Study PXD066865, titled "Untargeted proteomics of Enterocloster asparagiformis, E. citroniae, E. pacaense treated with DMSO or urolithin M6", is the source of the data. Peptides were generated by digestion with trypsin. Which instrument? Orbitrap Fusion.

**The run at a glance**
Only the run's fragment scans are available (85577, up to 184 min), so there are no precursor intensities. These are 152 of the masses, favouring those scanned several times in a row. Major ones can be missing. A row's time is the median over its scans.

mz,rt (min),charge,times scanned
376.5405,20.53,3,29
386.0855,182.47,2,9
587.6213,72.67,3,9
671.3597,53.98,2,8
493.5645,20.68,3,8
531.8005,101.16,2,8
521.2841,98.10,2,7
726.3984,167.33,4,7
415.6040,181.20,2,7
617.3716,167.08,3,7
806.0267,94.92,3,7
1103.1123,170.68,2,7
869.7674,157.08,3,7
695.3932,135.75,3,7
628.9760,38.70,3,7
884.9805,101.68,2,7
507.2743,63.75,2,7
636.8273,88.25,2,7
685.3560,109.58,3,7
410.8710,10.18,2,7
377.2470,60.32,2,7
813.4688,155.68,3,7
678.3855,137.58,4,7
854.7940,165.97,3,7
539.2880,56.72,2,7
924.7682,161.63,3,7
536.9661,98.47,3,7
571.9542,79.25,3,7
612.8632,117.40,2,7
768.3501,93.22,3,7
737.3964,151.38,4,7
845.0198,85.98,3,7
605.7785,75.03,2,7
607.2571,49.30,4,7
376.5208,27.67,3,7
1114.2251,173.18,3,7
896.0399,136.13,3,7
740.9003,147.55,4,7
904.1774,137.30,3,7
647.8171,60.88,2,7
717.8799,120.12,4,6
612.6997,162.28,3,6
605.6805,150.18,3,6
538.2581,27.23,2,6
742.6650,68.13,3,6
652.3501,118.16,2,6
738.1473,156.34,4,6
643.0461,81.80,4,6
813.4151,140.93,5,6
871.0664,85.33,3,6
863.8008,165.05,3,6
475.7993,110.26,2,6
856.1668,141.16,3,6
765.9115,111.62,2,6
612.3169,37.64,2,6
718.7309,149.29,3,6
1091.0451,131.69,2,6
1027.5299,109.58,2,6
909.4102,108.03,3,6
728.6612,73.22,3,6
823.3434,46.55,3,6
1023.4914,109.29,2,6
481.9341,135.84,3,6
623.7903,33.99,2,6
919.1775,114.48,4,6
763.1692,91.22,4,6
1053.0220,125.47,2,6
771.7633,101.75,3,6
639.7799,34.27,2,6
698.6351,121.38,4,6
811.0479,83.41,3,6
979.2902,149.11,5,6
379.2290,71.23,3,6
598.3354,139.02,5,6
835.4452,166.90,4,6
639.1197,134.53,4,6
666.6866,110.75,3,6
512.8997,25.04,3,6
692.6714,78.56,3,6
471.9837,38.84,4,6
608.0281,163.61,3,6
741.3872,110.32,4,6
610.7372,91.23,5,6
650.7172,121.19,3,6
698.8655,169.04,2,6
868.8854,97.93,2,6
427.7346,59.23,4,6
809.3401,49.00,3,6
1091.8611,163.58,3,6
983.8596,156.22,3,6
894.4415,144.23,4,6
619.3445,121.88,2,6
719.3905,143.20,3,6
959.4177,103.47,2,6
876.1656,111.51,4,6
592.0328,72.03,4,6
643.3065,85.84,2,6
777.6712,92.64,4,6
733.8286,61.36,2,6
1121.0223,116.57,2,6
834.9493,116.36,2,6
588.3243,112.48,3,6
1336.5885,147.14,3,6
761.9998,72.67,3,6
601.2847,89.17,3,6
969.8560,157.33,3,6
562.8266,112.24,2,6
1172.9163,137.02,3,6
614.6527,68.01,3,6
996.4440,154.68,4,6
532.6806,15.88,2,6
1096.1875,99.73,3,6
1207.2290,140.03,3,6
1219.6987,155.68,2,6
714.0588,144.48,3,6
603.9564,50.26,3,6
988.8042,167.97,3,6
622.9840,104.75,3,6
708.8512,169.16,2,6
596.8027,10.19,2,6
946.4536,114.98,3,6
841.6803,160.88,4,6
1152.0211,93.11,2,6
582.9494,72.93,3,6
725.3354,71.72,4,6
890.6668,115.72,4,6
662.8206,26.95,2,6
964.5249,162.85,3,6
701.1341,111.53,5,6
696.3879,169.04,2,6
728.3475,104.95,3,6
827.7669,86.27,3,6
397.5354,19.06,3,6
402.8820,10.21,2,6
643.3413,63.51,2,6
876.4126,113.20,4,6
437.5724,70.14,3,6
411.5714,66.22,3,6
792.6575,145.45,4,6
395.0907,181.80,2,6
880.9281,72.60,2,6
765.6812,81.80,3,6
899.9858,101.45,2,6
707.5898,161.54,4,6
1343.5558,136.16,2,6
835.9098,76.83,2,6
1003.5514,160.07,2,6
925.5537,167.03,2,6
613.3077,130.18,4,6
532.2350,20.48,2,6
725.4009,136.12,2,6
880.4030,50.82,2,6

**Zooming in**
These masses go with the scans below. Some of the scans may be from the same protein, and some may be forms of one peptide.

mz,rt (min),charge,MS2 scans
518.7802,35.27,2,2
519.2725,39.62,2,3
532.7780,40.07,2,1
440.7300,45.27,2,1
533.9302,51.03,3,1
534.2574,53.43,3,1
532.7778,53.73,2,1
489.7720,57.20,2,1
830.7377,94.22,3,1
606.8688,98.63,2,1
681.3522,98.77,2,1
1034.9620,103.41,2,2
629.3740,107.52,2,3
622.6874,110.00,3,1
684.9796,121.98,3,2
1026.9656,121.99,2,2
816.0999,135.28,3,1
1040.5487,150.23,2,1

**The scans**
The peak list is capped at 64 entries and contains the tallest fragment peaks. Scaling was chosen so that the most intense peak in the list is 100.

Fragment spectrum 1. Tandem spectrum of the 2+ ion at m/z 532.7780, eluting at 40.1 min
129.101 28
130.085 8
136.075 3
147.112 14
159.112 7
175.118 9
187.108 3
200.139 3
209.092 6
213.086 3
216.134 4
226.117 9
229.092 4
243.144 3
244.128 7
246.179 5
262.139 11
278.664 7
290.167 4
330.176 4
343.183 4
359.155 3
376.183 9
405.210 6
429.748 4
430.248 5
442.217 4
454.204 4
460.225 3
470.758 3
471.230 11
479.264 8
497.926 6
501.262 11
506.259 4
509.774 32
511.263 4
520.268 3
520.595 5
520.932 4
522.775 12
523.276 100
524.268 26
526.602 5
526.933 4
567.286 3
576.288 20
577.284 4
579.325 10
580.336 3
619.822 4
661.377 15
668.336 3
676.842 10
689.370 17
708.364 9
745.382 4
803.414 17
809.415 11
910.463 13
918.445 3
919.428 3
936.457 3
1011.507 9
Leading candidate: RGFTNINS[Formyl]K
Confidence: 90%
Source protein: Large ribosomal subunit protein uL15 (rplO, C0CVG8, [Clostridium] asparagiforme)
Annotated peaks: 129.10 (y1-H2O) | 130.09 (y1-NH3) | 147.11 (y1) | 244.13 (y2-H2O) | 262.14 (y2) | 343.18 (b3-H2O) | 359.16 (y3-NH3) | 376.18 (y3) | 524.27 (precursor-NH3++) | 576.29 (b5) | 661.38 (a6) | 689.37 (b6) | 803.41 (b7) | 918.45 (b8)

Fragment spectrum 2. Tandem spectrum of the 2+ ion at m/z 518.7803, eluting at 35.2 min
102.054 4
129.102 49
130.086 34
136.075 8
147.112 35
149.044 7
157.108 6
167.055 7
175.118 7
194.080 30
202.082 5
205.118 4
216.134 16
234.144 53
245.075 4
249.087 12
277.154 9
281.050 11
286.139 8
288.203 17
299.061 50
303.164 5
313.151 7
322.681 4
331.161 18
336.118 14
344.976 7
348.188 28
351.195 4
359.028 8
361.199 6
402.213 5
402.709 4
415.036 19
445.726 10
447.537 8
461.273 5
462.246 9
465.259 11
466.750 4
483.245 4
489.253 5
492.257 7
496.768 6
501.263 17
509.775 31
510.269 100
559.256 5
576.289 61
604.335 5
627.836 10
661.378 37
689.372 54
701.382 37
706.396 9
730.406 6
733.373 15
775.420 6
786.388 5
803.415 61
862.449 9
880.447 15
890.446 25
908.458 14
Relative to scan 1, this peptide measures about 28.00 Da lighter. The peaks in common include that scan's b5, b6, b7 and y1. Moved by the same mass: that scan's b8 to 890.45, y2 to 234.14, y3 to 348.19.
Leading candidate: RGFTNINSK
Confidence: 99%
Source protein: Large ribosomal subunit protein uL15 (rplO, C0CVG8, [Clostridium] asparagiforme)
Annotated peaks: 129.10 (y1-H2O) | 130.09 (y1-NH3) | 147.11 (y1) | 202.08 (int NS) | 216.13 (y2-H2O) | 234.14 (y2) | 331.16 (y3-NH3) | 348.19 (y3) | 361.20 (b3) | 402.21 (b7++) | 445.73 (b8++) | 461.27 (y4) | 462.25 (b4) | 509.78 (precursor-H2O++) | 510.27 (precursor-NH3++) | 559.26 (b5-NH3) | 576.29 (b5) | 661.38 (a6) | 689.37 (b6) | 775.42 (a7) | 786.39 (b7-NH3) | 803.42 (b7) | 862.45 (y8-H2O) | 880.45 (y8) | 890.45 (b8)

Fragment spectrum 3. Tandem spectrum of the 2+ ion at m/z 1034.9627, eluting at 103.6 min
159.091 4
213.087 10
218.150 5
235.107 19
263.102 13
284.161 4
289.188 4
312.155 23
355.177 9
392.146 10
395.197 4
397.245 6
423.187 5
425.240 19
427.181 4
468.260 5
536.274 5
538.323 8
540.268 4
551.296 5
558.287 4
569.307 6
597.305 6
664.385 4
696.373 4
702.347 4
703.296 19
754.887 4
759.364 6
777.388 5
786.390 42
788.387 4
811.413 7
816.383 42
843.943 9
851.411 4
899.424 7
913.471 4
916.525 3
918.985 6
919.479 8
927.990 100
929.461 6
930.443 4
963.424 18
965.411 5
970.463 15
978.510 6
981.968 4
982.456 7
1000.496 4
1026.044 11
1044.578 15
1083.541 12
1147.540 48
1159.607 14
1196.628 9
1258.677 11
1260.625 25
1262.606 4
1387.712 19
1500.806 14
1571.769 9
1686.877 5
Leading candidate: not identified
Part of the spectrum fits: LTPAWLEVDQENLRGTVK, 2+, precursor 1035.05. Ions: 569.31 (b5) | 916.53 (y8) | 1044.58 (y9) | 1159.61 (y10) | 1258.68 (y11) | 1387.71 (y12) | 1500.81 (y13) | 1686.88 (y14)

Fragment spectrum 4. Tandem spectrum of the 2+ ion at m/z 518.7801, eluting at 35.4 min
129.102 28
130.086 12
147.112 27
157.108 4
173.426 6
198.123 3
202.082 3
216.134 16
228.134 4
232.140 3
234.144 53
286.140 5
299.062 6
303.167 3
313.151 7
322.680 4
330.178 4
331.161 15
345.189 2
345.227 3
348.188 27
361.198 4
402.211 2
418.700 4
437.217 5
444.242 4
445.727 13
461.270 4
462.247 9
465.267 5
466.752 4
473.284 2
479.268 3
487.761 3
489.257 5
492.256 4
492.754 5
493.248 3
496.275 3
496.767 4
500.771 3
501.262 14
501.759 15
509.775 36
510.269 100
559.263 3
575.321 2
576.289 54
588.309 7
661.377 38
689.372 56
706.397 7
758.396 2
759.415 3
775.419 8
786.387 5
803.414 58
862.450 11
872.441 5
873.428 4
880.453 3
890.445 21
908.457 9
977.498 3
Same precursor as scan 2 and at about the same time. The peaks in common include scan 2's b7++, b8, b8++, y1, y2, y3, y4 and y8.
Leading candidate: RGFTNINSK
Confidence: 99%
Source protein: Large ribosomal subunit protein uL15 (rplO, C0CVG8, [Clostridium] asparagiforme)
Annotated peaks: 129.10 (y1-H2O) | 130.09 (y1-NH3) | 147.11 (y1) | 202.08 (int NS) | 216.13 (y2-H2O) | 228.13 (int NI) | 234.14 (y2) | 330.18 (y3-H2O) | 331.16 (y3-NH3) | 345.19 (b6++) | 348.19 (y3) | 361.20 (b3) | 402.21 (b7++) | 437.22 (b8-NH3++) | 445.73 (b8++) | 461.27 (y4) | 462.25 (b4) | 509.78 (precursor-H2O++) | 510.27 (precursor-NH3++) | 559.26 (b5-NH3) | 576.29 (b5) | 661.38 (a6) | 689.37 (b6) | 775.42 (a7) | 786.39 (b7-NH3) | 803.41 (b7) | 862.45 (a8) | 872.44 (b8-H2O) | 873.43 (b8-NH3) | 880.45 (y8) | 890.45 (b8)

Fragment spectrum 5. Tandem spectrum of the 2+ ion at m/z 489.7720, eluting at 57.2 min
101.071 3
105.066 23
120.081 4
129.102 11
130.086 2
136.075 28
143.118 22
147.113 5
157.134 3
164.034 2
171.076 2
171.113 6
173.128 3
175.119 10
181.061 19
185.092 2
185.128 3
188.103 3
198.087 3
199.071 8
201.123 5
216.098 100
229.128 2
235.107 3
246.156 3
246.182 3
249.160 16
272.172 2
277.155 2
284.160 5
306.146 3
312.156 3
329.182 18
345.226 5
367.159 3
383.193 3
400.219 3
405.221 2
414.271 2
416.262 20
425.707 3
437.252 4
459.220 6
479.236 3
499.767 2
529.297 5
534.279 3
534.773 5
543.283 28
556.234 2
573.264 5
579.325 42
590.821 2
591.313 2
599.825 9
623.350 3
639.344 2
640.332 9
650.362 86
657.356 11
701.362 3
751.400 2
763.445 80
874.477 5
Leading candidate: SQIAYAVAR
Confidence: 99%
Source protein: AAA family ATPase (GPL26_03830, A0A3E2VNZ5, Enterocloster citroniae)
Annotated peaks: 101.07 (immonium Q) | 136.08 (immonium Y) | 143.12 (int AV-CO) | 157.13 (int IA-CO) | 171.11 (int AV) | 175.12 (y1) | 185.13 (int IA) | 188.10 (a2) | 198.09 (b2-H2O) | 199.07 (b2-NH3) | 216.10 (b2) | 229.13 (y2-NH3) | 235.11 (int AY) | 246.16 (y2) | 306.15 (int AYA) | 312.16 (b3-NH3) | 329.18 (b3) | 345.23 (y3) | 383.19 (b4-NH3) | 400.22 (b4) | 416.26 (y4) | 579.33 (y5) | 650.36 (y6) | 763.45 (y7) | 874.48 (y8-NH3)

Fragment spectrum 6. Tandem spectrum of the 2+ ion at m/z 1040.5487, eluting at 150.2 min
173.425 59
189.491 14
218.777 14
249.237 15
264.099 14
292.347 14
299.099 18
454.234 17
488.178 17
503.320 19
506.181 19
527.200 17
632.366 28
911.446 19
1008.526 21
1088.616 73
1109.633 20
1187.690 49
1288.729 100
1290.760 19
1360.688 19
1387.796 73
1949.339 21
Leading candidate: FENDSVVTVETLLESGIVK via the M+1 peak
Confidence: 90%
Source protein: Large ribosomal subunit protein uL15 (rplO, C0CVG8, [Clostridium] asparagiforme)
Annotated peaks: 488.18 (b4-H2O) | 503.32 (y5) | 506.18 (b4) | 632.37 (y6) | 1088.62 (y10) | 1187.69 (y11) | 1288.73 (y12) | 1387.80 (y13)

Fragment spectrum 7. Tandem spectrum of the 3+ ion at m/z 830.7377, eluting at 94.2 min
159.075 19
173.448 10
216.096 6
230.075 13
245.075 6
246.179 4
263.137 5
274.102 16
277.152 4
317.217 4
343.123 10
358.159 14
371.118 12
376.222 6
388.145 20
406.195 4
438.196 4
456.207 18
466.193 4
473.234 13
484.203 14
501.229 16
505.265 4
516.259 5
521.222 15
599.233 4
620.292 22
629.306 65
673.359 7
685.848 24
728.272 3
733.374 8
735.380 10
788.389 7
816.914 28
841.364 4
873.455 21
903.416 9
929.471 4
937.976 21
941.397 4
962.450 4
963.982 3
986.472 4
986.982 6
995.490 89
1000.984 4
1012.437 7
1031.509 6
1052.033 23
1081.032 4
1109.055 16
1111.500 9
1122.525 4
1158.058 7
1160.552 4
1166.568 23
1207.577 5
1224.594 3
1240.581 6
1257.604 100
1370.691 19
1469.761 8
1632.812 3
Leading candidate: no reliable match

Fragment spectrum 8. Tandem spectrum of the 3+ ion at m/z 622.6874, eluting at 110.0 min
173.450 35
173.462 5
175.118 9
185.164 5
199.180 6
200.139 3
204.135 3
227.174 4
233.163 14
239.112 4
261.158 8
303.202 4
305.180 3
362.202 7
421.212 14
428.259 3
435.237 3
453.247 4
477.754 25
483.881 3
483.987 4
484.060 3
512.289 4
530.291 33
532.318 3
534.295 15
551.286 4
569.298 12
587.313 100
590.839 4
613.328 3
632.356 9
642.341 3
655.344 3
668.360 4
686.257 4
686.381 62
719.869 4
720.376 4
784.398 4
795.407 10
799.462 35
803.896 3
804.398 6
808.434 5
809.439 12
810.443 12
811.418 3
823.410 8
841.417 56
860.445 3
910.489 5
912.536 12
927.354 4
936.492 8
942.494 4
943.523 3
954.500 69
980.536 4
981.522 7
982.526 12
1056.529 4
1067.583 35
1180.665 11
Leading candidate: THTLPAYGLLLVGPAGTGK
Confidence: 99%
Source protein: AAA family ATPase (GPL26_03830, A0A3E2VNZ5, Enterocloster citroniae)
Annotated peaks: 199.18 (int LL-CO) | 204.14 (y2) | 227.17 (int LL) | 239.11 (b2) | 305.18 (y3) | 362.20 (y4) | 421.21 (b8++) | 435.24 (b4-H2O) | 453.25 (b4) | 477.75 (b9++) | 530.29 (y6) | 534.30 (b10++) | 569.30 (y7-H2O) | 587.31 (y7) | 590.84 (b11++) | 686.38 (y8) | 784.40 (b7) | 799.46 (y9) | 823.41 (b8-H2O) | 841.42 (b8) | 936.49 (b9-H2O) | 954.50 (b9) | 1067.58 (b10) | 1180.67 (b11)

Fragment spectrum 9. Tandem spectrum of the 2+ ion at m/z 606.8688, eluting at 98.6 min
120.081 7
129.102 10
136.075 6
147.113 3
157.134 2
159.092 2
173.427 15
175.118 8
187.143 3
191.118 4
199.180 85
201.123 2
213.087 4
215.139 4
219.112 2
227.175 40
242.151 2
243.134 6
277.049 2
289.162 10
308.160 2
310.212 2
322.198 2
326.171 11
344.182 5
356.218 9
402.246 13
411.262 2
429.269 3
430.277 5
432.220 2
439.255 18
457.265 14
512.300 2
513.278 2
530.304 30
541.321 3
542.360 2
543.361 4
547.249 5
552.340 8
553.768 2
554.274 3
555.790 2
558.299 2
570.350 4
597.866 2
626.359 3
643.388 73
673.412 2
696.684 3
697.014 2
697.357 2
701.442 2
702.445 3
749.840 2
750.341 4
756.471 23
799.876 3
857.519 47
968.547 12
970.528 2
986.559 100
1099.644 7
Leading candidate: IIETIIQINR
Confidence: 99%
Source protein: AAA family ATPase (GPL26_03830, A0A3E2VNZ5, Enterocloster citroniae)
Annotated peaks: 175.12 (y1) | 187.14 (int TI-CO) | 199.18 (a2) | 215.14 (int TI) | 227.18 (b2) | 242.15 (int IQ) | 243.13 (int IE) | 289.16 (y2) | 322.20 (y5++) | 326.17 (int IET-H2O) | 344.18 (int IET) | 356.22 (b3) | 402.25 (y3) | 429.27 (a4) | 439.26 (b4-H2O) | 457.27 (b4) | 513.28 (y4-NH3) | 530.30 (y4) | 541.32 (y9-H2O++) | 552.34 (b5-H2O) | 570.35 (b5) | 597.87 (precursor-H2O++) | 626.36 (y5-NH3) | 643.39 (y5) | 756.47 (y6) | 857.52 (y7) | 968.55 (y8-H2O) | 986.56 (y8) | 1099.64 (y9)

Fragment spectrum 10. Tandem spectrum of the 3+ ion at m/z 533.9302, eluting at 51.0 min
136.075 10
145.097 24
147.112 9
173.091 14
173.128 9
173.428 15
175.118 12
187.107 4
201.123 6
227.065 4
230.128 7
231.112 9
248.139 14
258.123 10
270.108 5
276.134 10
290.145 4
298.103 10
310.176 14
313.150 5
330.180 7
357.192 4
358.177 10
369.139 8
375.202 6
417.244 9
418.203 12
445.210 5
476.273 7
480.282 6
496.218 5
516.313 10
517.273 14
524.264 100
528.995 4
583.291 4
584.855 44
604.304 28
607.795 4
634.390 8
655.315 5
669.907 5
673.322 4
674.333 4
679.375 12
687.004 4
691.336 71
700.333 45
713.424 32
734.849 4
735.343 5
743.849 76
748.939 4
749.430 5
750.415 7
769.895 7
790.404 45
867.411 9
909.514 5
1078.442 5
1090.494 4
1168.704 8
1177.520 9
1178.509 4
Leading candidate: LSGQNREDGYAVYK
Confidence: 85%
Lower-ranked matches: anything else (confidence 15%)
Source protein: a variant or close relative of AAA family ATPase (GPL26_03830, A0A3E2VNZ5, Enterocloster citroniae)
Annotated peaks: 136.08 (immonium Y) | 147.11 (y1) | 173.13 (a2) | 201.12 (b2) | 310.18 (y2) | 480.28 (y4) | 607.80 (y10++) | 691.34 (y12-H2O++) | 700.33 (y12++) | 734.85 (y13-H2O++) | 735.34 (y13-NH3++) | 743.85 (y13++)

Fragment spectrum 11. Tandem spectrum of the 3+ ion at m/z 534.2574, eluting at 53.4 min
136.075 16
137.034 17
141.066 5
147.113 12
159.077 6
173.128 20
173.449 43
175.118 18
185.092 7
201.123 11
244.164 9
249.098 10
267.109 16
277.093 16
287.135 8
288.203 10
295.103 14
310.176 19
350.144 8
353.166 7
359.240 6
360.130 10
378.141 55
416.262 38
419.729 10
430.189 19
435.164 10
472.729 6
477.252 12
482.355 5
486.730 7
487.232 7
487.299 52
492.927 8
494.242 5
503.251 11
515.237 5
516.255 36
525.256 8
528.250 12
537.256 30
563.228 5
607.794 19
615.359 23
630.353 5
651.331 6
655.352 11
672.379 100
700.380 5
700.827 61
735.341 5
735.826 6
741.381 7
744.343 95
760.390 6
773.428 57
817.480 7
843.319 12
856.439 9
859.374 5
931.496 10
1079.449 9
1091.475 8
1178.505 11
Leading candidate: LSGENRDEGYAVYK
Confidence: 90%
Source protein: AAA family ATPase (GPL26_03830, A0A3E2VNZ5, Enterocloster citroniae)
Annotated peaks: 136.08 (immonium Y) | 147.11 (y1) | 173.13 (a2) | 201.12 (b2) | 310.18 (y2) | 528.25 (precursor-H2O+++) | 607.79 (y10++) | 700.83 (y12++) | 735.34 (y13-H2O++) | 735.83 (y13-NH3++) | 744.34 (y13++)

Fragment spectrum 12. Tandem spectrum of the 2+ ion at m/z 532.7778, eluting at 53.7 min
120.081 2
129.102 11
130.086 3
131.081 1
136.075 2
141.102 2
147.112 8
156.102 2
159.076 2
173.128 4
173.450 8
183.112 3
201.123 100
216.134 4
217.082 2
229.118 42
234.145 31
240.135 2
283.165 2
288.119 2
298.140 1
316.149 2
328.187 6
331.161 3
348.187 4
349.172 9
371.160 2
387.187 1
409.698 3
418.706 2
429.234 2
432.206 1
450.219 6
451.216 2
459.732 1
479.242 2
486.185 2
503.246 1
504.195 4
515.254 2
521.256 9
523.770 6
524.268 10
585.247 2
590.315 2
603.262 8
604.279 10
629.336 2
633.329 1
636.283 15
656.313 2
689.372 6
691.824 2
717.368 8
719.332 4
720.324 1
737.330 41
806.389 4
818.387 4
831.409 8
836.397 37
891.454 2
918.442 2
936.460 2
Relative to scan 2, the neutral mass is about 27.99 Da heavier. Recurring here: scan 2's y1, y2 and y3. Shifted by that mass: scan 2's b5 to 604.28, b6 to 717.37, b7 to 831.41, b8 to 918.44.
Leading candidate: [Formyl]-RGFTNINSK
Confidence: 55%
Lower-ranked matches: RGFT[Formyl]NINSK (confidence 15%); anything else (confidence 30%)
The site of the modification is ambiguous.
Source protein: Large ribosomal subunit protein uL15 (rplO, C0CVG8, [Clostridium] asparagiforme), if the peptide is right
Annotated peaks for the first candidate: 120.08 (immonium F) | 129.10 (y1-H2O) | 130.09 (y1-NH3) | 147.11 (y1) | 216.13 (y2-H2O) | 234.15 (y2) | 331.16 (y3-NH3) | 348.19 (y3) | 451.22 (b8-NH3++) | 523.77 (precursor-H2O++) | 524.27 (precursor-NH3++) | 604.28 (b5) | 689.37 (a6) | 717.37 (b6) | 831.41 (b7) | 918.44 (b8)

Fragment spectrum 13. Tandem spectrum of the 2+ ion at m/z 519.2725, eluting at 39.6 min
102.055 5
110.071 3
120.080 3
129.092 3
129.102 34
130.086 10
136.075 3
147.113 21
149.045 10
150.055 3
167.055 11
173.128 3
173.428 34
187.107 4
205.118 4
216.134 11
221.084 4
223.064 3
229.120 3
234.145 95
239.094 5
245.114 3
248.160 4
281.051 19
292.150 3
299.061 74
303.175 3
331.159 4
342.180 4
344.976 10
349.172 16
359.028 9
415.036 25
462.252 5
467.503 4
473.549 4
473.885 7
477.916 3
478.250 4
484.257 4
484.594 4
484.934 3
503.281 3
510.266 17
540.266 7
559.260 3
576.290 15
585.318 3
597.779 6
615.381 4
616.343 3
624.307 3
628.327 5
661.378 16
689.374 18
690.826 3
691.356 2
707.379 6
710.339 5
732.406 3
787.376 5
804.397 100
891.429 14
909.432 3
Relative to scan 2, the neutral mass is about 0.98 Da heavier. The peaks in common include that scan's b4, b5, b6, y1 and y2. Moved by the same mass: that scan's b7 to 804.40, b8 to 891.43, y3 to 349.17.
Leading candidate: RGFTNIN[Deamidated]SK
Confidence: 99%
Source protein: Large ribosomal subunit protein uL15 (rplO, C0CVG8, [Clostridium] asparagiforme)
Annotated peaks: 120.08 (immonium F) | 129.10 (y1-H2O) | 130.09 (y1-NH3) | 147.11 (y1) | 216.13 (y2-H2O) | 229.12 (int IN[Deamidated]) | 234.15 (y2) | 331.16 (y3-H2O) | 349.17 (y3) | 462.25 (b4) | 510.27 (precursor-H2O++) | 559.26 (b5-NH3) | 576.29 (b5) | 661.38 (a6) | 689.37 (b6) | 787.38 (b7-NH3) | 804.40 (b7) | 891.43 (b8)

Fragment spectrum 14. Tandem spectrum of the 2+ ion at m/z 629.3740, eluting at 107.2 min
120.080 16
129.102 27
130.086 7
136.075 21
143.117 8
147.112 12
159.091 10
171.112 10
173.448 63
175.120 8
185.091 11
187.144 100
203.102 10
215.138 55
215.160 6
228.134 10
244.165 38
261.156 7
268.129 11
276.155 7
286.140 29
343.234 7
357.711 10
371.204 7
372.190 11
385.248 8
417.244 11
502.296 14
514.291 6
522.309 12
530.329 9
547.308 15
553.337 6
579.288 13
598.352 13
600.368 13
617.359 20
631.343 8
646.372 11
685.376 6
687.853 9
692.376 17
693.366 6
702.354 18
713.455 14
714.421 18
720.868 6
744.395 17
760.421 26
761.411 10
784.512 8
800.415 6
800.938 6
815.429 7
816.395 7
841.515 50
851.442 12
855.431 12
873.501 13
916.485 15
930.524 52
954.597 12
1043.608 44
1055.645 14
Leading candidate: TIIGINVSALEK
Confidence: 98%
Source protein: Large ribosomal subunit protein uL15 (rplO, C0CVG8, [Clostridium] asparagiforme)
Annotated peaks: 129.10 (y1-H2O) | 130.09 (y1-NH3) | 147.11 (y1) | 187.14 (a2) | 215.14 (b2) | 276.16 (y2) | 372.19 (int NVSA) | 385.25 (b4) | 522.31 (y10++) | 547.31 (y5) | 646.37 (y6) | 760.42 (y7) | 873.50 (y8) | 930.52 (y9) | 1043.61 (y10)
Probable second peptide in the scan: TTTLGAISGLVPK, 2+, precursor 629.37. Ions: 203.10 (b2) | 244.17 (y2) | 343.23 (y3) | 600.37 (y6) | 713.46 (y7) | 841.52 (y9) | 954.60 (y10) | 1055.65 (y11)

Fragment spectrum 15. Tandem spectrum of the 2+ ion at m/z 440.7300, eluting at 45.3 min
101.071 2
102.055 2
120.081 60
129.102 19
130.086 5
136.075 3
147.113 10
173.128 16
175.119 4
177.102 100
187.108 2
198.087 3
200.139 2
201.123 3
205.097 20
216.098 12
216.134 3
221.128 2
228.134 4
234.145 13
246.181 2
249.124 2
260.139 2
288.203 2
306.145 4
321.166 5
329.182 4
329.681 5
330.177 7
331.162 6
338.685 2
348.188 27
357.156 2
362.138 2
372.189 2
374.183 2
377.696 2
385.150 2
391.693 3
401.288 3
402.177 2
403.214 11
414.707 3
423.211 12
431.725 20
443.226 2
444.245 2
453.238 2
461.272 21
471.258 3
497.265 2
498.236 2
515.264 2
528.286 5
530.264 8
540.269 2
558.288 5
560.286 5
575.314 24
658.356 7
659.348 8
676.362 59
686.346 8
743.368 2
Relative to scan 4, the neutral mass is about 156.10 Da lighter. Recurring here: scan 4's y1, y2, y3 and y4. Shifted by that mass: that scan's b3 to 205.10 (b2 here), b4 to 306.15 (b3 here).
Leading candidate: GFTNINSK
Confidence: 99%
Source protein: Large ribosomal subunit protein uL15 (rplO, C0CVG8, [Clostridium] asparagiforme)
Annotated peaks: 120.08 (immonium F) | 129.10 (y1-H2O) | 130.09 (y1-NH3) | 147.11 (y1) | 177.10 (a2) | 198.09 (int TN-H2O) | 200.14 (int NI-CO) | 205.10 (b2) | 216.10 (int TN) | 216.13 (y2-H2O) | 221.13 (int FT-CO) | 228.13 (int NI) | 234.15 (y2) | 249.12 (int FT) | 306.15 (b3) | 329.18 (int TNI) | 329.68 (y6-H2O++) | 330.18 (y3-H2O) | 331.16 (y3-NH3) | 338.69 (y6++) | 348.19 (y3) | 402.18 (b4-H2O) | 403.21 (y7-H2O++) | 431.73 (precursor-H2O++) | 443.23 (int TNIN) | 444.25 (y4-NH3) | 461.27 (y4) | 515.26 (b5-H2O) | 558.29 (y5-NH3) | 575.31 (y5) | 658.36 (y6-H2O) | 676.36 (y6)

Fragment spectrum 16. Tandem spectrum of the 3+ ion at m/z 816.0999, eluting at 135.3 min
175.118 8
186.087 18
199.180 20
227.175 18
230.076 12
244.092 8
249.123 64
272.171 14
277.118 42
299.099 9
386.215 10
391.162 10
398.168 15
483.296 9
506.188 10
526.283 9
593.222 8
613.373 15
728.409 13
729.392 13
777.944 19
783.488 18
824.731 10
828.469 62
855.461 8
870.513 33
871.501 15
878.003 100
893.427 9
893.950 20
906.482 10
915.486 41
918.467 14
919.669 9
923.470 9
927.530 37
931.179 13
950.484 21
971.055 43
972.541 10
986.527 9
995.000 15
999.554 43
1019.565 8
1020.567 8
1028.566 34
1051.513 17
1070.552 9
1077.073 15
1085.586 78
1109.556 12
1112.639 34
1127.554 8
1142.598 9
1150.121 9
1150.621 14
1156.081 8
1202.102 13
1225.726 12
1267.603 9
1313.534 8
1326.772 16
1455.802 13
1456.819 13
Leading candidate: FENDSVVTVETLLESGIVKNPR
Confidence: 99%
Source protein: Large ribosomal subunit protein uL15 (rplO, C0CVG8, [Clostridium] asparagiforme)
Annotated peaks: 175.12 (y1) | 199.18 (int LL-CO) | 227.18 (int LL) | 230.08 (int ND) | 244.09 (int EN) | 249.12 (a2) | 272.17 (y2) | 277.12 (b2) | 386.22 (y3) | 391.16 (b3) | 506.19 (b4) | 593.22 (b5) | 613.37 (y5) | 728.41 (y13++) | 777.94 (y14++) | 783.49 (y7) | 828.47 (y15++) | 870.51 (y8) | 878.00 (y16++) | 927.53 (y17++) | 971.06 (y18++) | 999.55 (y9) | 1019.57 (y19-H2O++) | 1028.57 (y19++) | 1077.07 (y20-NH3++) | 1085.59 (y20++) | 1112.64 (y10) | 1150.12 (y21++) | 1150.62 (y21++ iso1) | 1225.73 (y11) | 1326.77 (y12) | 1455.80 (y13)

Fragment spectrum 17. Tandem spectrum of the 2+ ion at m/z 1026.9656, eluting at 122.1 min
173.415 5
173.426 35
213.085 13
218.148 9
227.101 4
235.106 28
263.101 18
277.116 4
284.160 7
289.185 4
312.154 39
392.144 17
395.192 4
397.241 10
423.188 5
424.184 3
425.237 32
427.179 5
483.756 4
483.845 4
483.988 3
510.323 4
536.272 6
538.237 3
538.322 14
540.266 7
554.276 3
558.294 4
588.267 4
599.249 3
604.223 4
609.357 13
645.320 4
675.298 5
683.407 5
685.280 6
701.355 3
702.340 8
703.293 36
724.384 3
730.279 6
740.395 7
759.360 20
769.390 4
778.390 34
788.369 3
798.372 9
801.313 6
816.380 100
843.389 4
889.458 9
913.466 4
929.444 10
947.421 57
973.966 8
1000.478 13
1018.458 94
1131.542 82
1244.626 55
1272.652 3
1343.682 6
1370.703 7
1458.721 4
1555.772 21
Leading candidate: no confident match

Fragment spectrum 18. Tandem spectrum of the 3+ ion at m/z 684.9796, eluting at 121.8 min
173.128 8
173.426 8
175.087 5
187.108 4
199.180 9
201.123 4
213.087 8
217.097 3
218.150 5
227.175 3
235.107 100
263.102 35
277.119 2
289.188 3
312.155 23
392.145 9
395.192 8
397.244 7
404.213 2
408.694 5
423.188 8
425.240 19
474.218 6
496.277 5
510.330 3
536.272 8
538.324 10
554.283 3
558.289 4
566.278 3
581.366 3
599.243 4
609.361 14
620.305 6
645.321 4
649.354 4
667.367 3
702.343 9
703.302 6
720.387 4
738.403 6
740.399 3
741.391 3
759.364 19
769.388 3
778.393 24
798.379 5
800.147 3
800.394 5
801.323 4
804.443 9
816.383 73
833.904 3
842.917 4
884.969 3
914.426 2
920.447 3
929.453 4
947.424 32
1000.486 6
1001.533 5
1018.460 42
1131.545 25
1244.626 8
Leading candidate: not identified

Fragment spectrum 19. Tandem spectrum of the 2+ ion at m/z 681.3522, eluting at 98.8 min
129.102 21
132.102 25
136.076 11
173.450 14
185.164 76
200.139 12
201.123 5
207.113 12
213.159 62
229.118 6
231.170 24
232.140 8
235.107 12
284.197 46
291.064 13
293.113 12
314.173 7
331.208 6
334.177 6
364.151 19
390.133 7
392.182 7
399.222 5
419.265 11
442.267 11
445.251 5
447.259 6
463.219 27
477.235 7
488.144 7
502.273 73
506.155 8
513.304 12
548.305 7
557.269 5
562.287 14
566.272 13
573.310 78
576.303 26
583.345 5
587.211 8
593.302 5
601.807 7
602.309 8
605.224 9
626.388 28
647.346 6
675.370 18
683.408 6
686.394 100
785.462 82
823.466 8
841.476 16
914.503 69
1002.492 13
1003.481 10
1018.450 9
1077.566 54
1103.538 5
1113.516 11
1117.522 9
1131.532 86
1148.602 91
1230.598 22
Leading candidate: AKIEALGGTC[+58.0055]EVI
Confidence: 90%
Source protein: Large ribosomal subunit protein uL15 (rplO, C0CVG8, [Clostridium] asparagiforme)
Annotated peaks: 132.10 (y1) | 200.14 (b2) | 231.17 (y2) | 314.17 (int IEA) | 390.13 (int C[+58.0055]EV) | 442.27 (b4) | 513.30 (b5) | 557.27 (b11-H2O++) | 566.27 (b11++) | 626.39 (b6) | 683.41 (b7) | 823.47 (b9-H2O) | 841.48 (b9) | 1002.49 (b10) | 1103.54 (a11) | 1113.52 (b11-H2O) | 1131.53 (b11) | 1230.60 (b12)
Probable second peptide in the scan: IVAYEVIAGNVGR, 2+, precursor 680.88. Ions: 213.16 (b2) | 232.14 (y2) | 284.20 (b3) | 331.21 (y3) | 445.25 (y4) | 447.26 (b4) | 502.27 (y5) | 573.31 (y6) | 576.30 (b5) | 675.37 (b6) | 686.39 (y7) | 785.46 (y8) | 914.50 (y9) | 1077.57 (y10) | 1148.60 (y11)

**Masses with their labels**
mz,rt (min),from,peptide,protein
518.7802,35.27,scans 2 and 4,RGFTNINSK,rplO
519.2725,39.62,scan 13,RGFTNIN[Deamidated]SK,rplO
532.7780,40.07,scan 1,RGFTNINS[Formyl]K,rplO
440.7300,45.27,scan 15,GFTNINSK,rplO
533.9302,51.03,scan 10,LSGQNREDGYAVYK,a variant or close relative of AAA family ATPase (A0A3E2VNZ5)
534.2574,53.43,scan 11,LSGENRDEGYAVYK,AAA family ATPase (A0A3E2VNZ5)
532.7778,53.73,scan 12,[Formyl]-RGFTNINSK (uncertain),"rplO, if the peptide is right"
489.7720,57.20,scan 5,SQIAYAVAR,AAA family ATPase (A0A3E2VNZ5)
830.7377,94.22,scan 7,unknown,-
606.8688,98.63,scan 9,IIETIIQINR,AAA family ATPase (A0A3E2VNZ5)
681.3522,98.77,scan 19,AKIEALGGTC[+58.0055]EVI,rplO
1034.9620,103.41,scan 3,unknown,-
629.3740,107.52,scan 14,TIIGINVSALEK,rplO
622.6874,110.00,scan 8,THTLPAYGLLLVGPAGTGK,AAA family ATPase (A0A3E2VNZ5)
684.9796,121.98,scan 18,unknown,-
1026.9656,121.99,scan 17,unknown,-
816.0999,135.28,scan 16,FENDSVVTVETLLESGIVKNPR,rplO
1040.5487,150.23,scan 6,FENDSVVTVETLLESGIVK via the M+1 peak,rplO

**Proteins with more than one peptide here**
- Scans 1, 2, 4, 6, 13, 14, 15, 16 and 19: 6 peptides of Large ribosomal subunit protein uL15 (rplO, C0CVG8, [Clostridium] asparagiforme). These scans cover residues 64-106 and 134-146 of its 146 residues. Scan 12 may belong here too.
- Scans 5, 8, 9, 10 and 11: 5 peptides of AAA family ATPase (GPL26_03830, A0A3E2VNZ5, Enterocloster citroniae) or of its close relatives.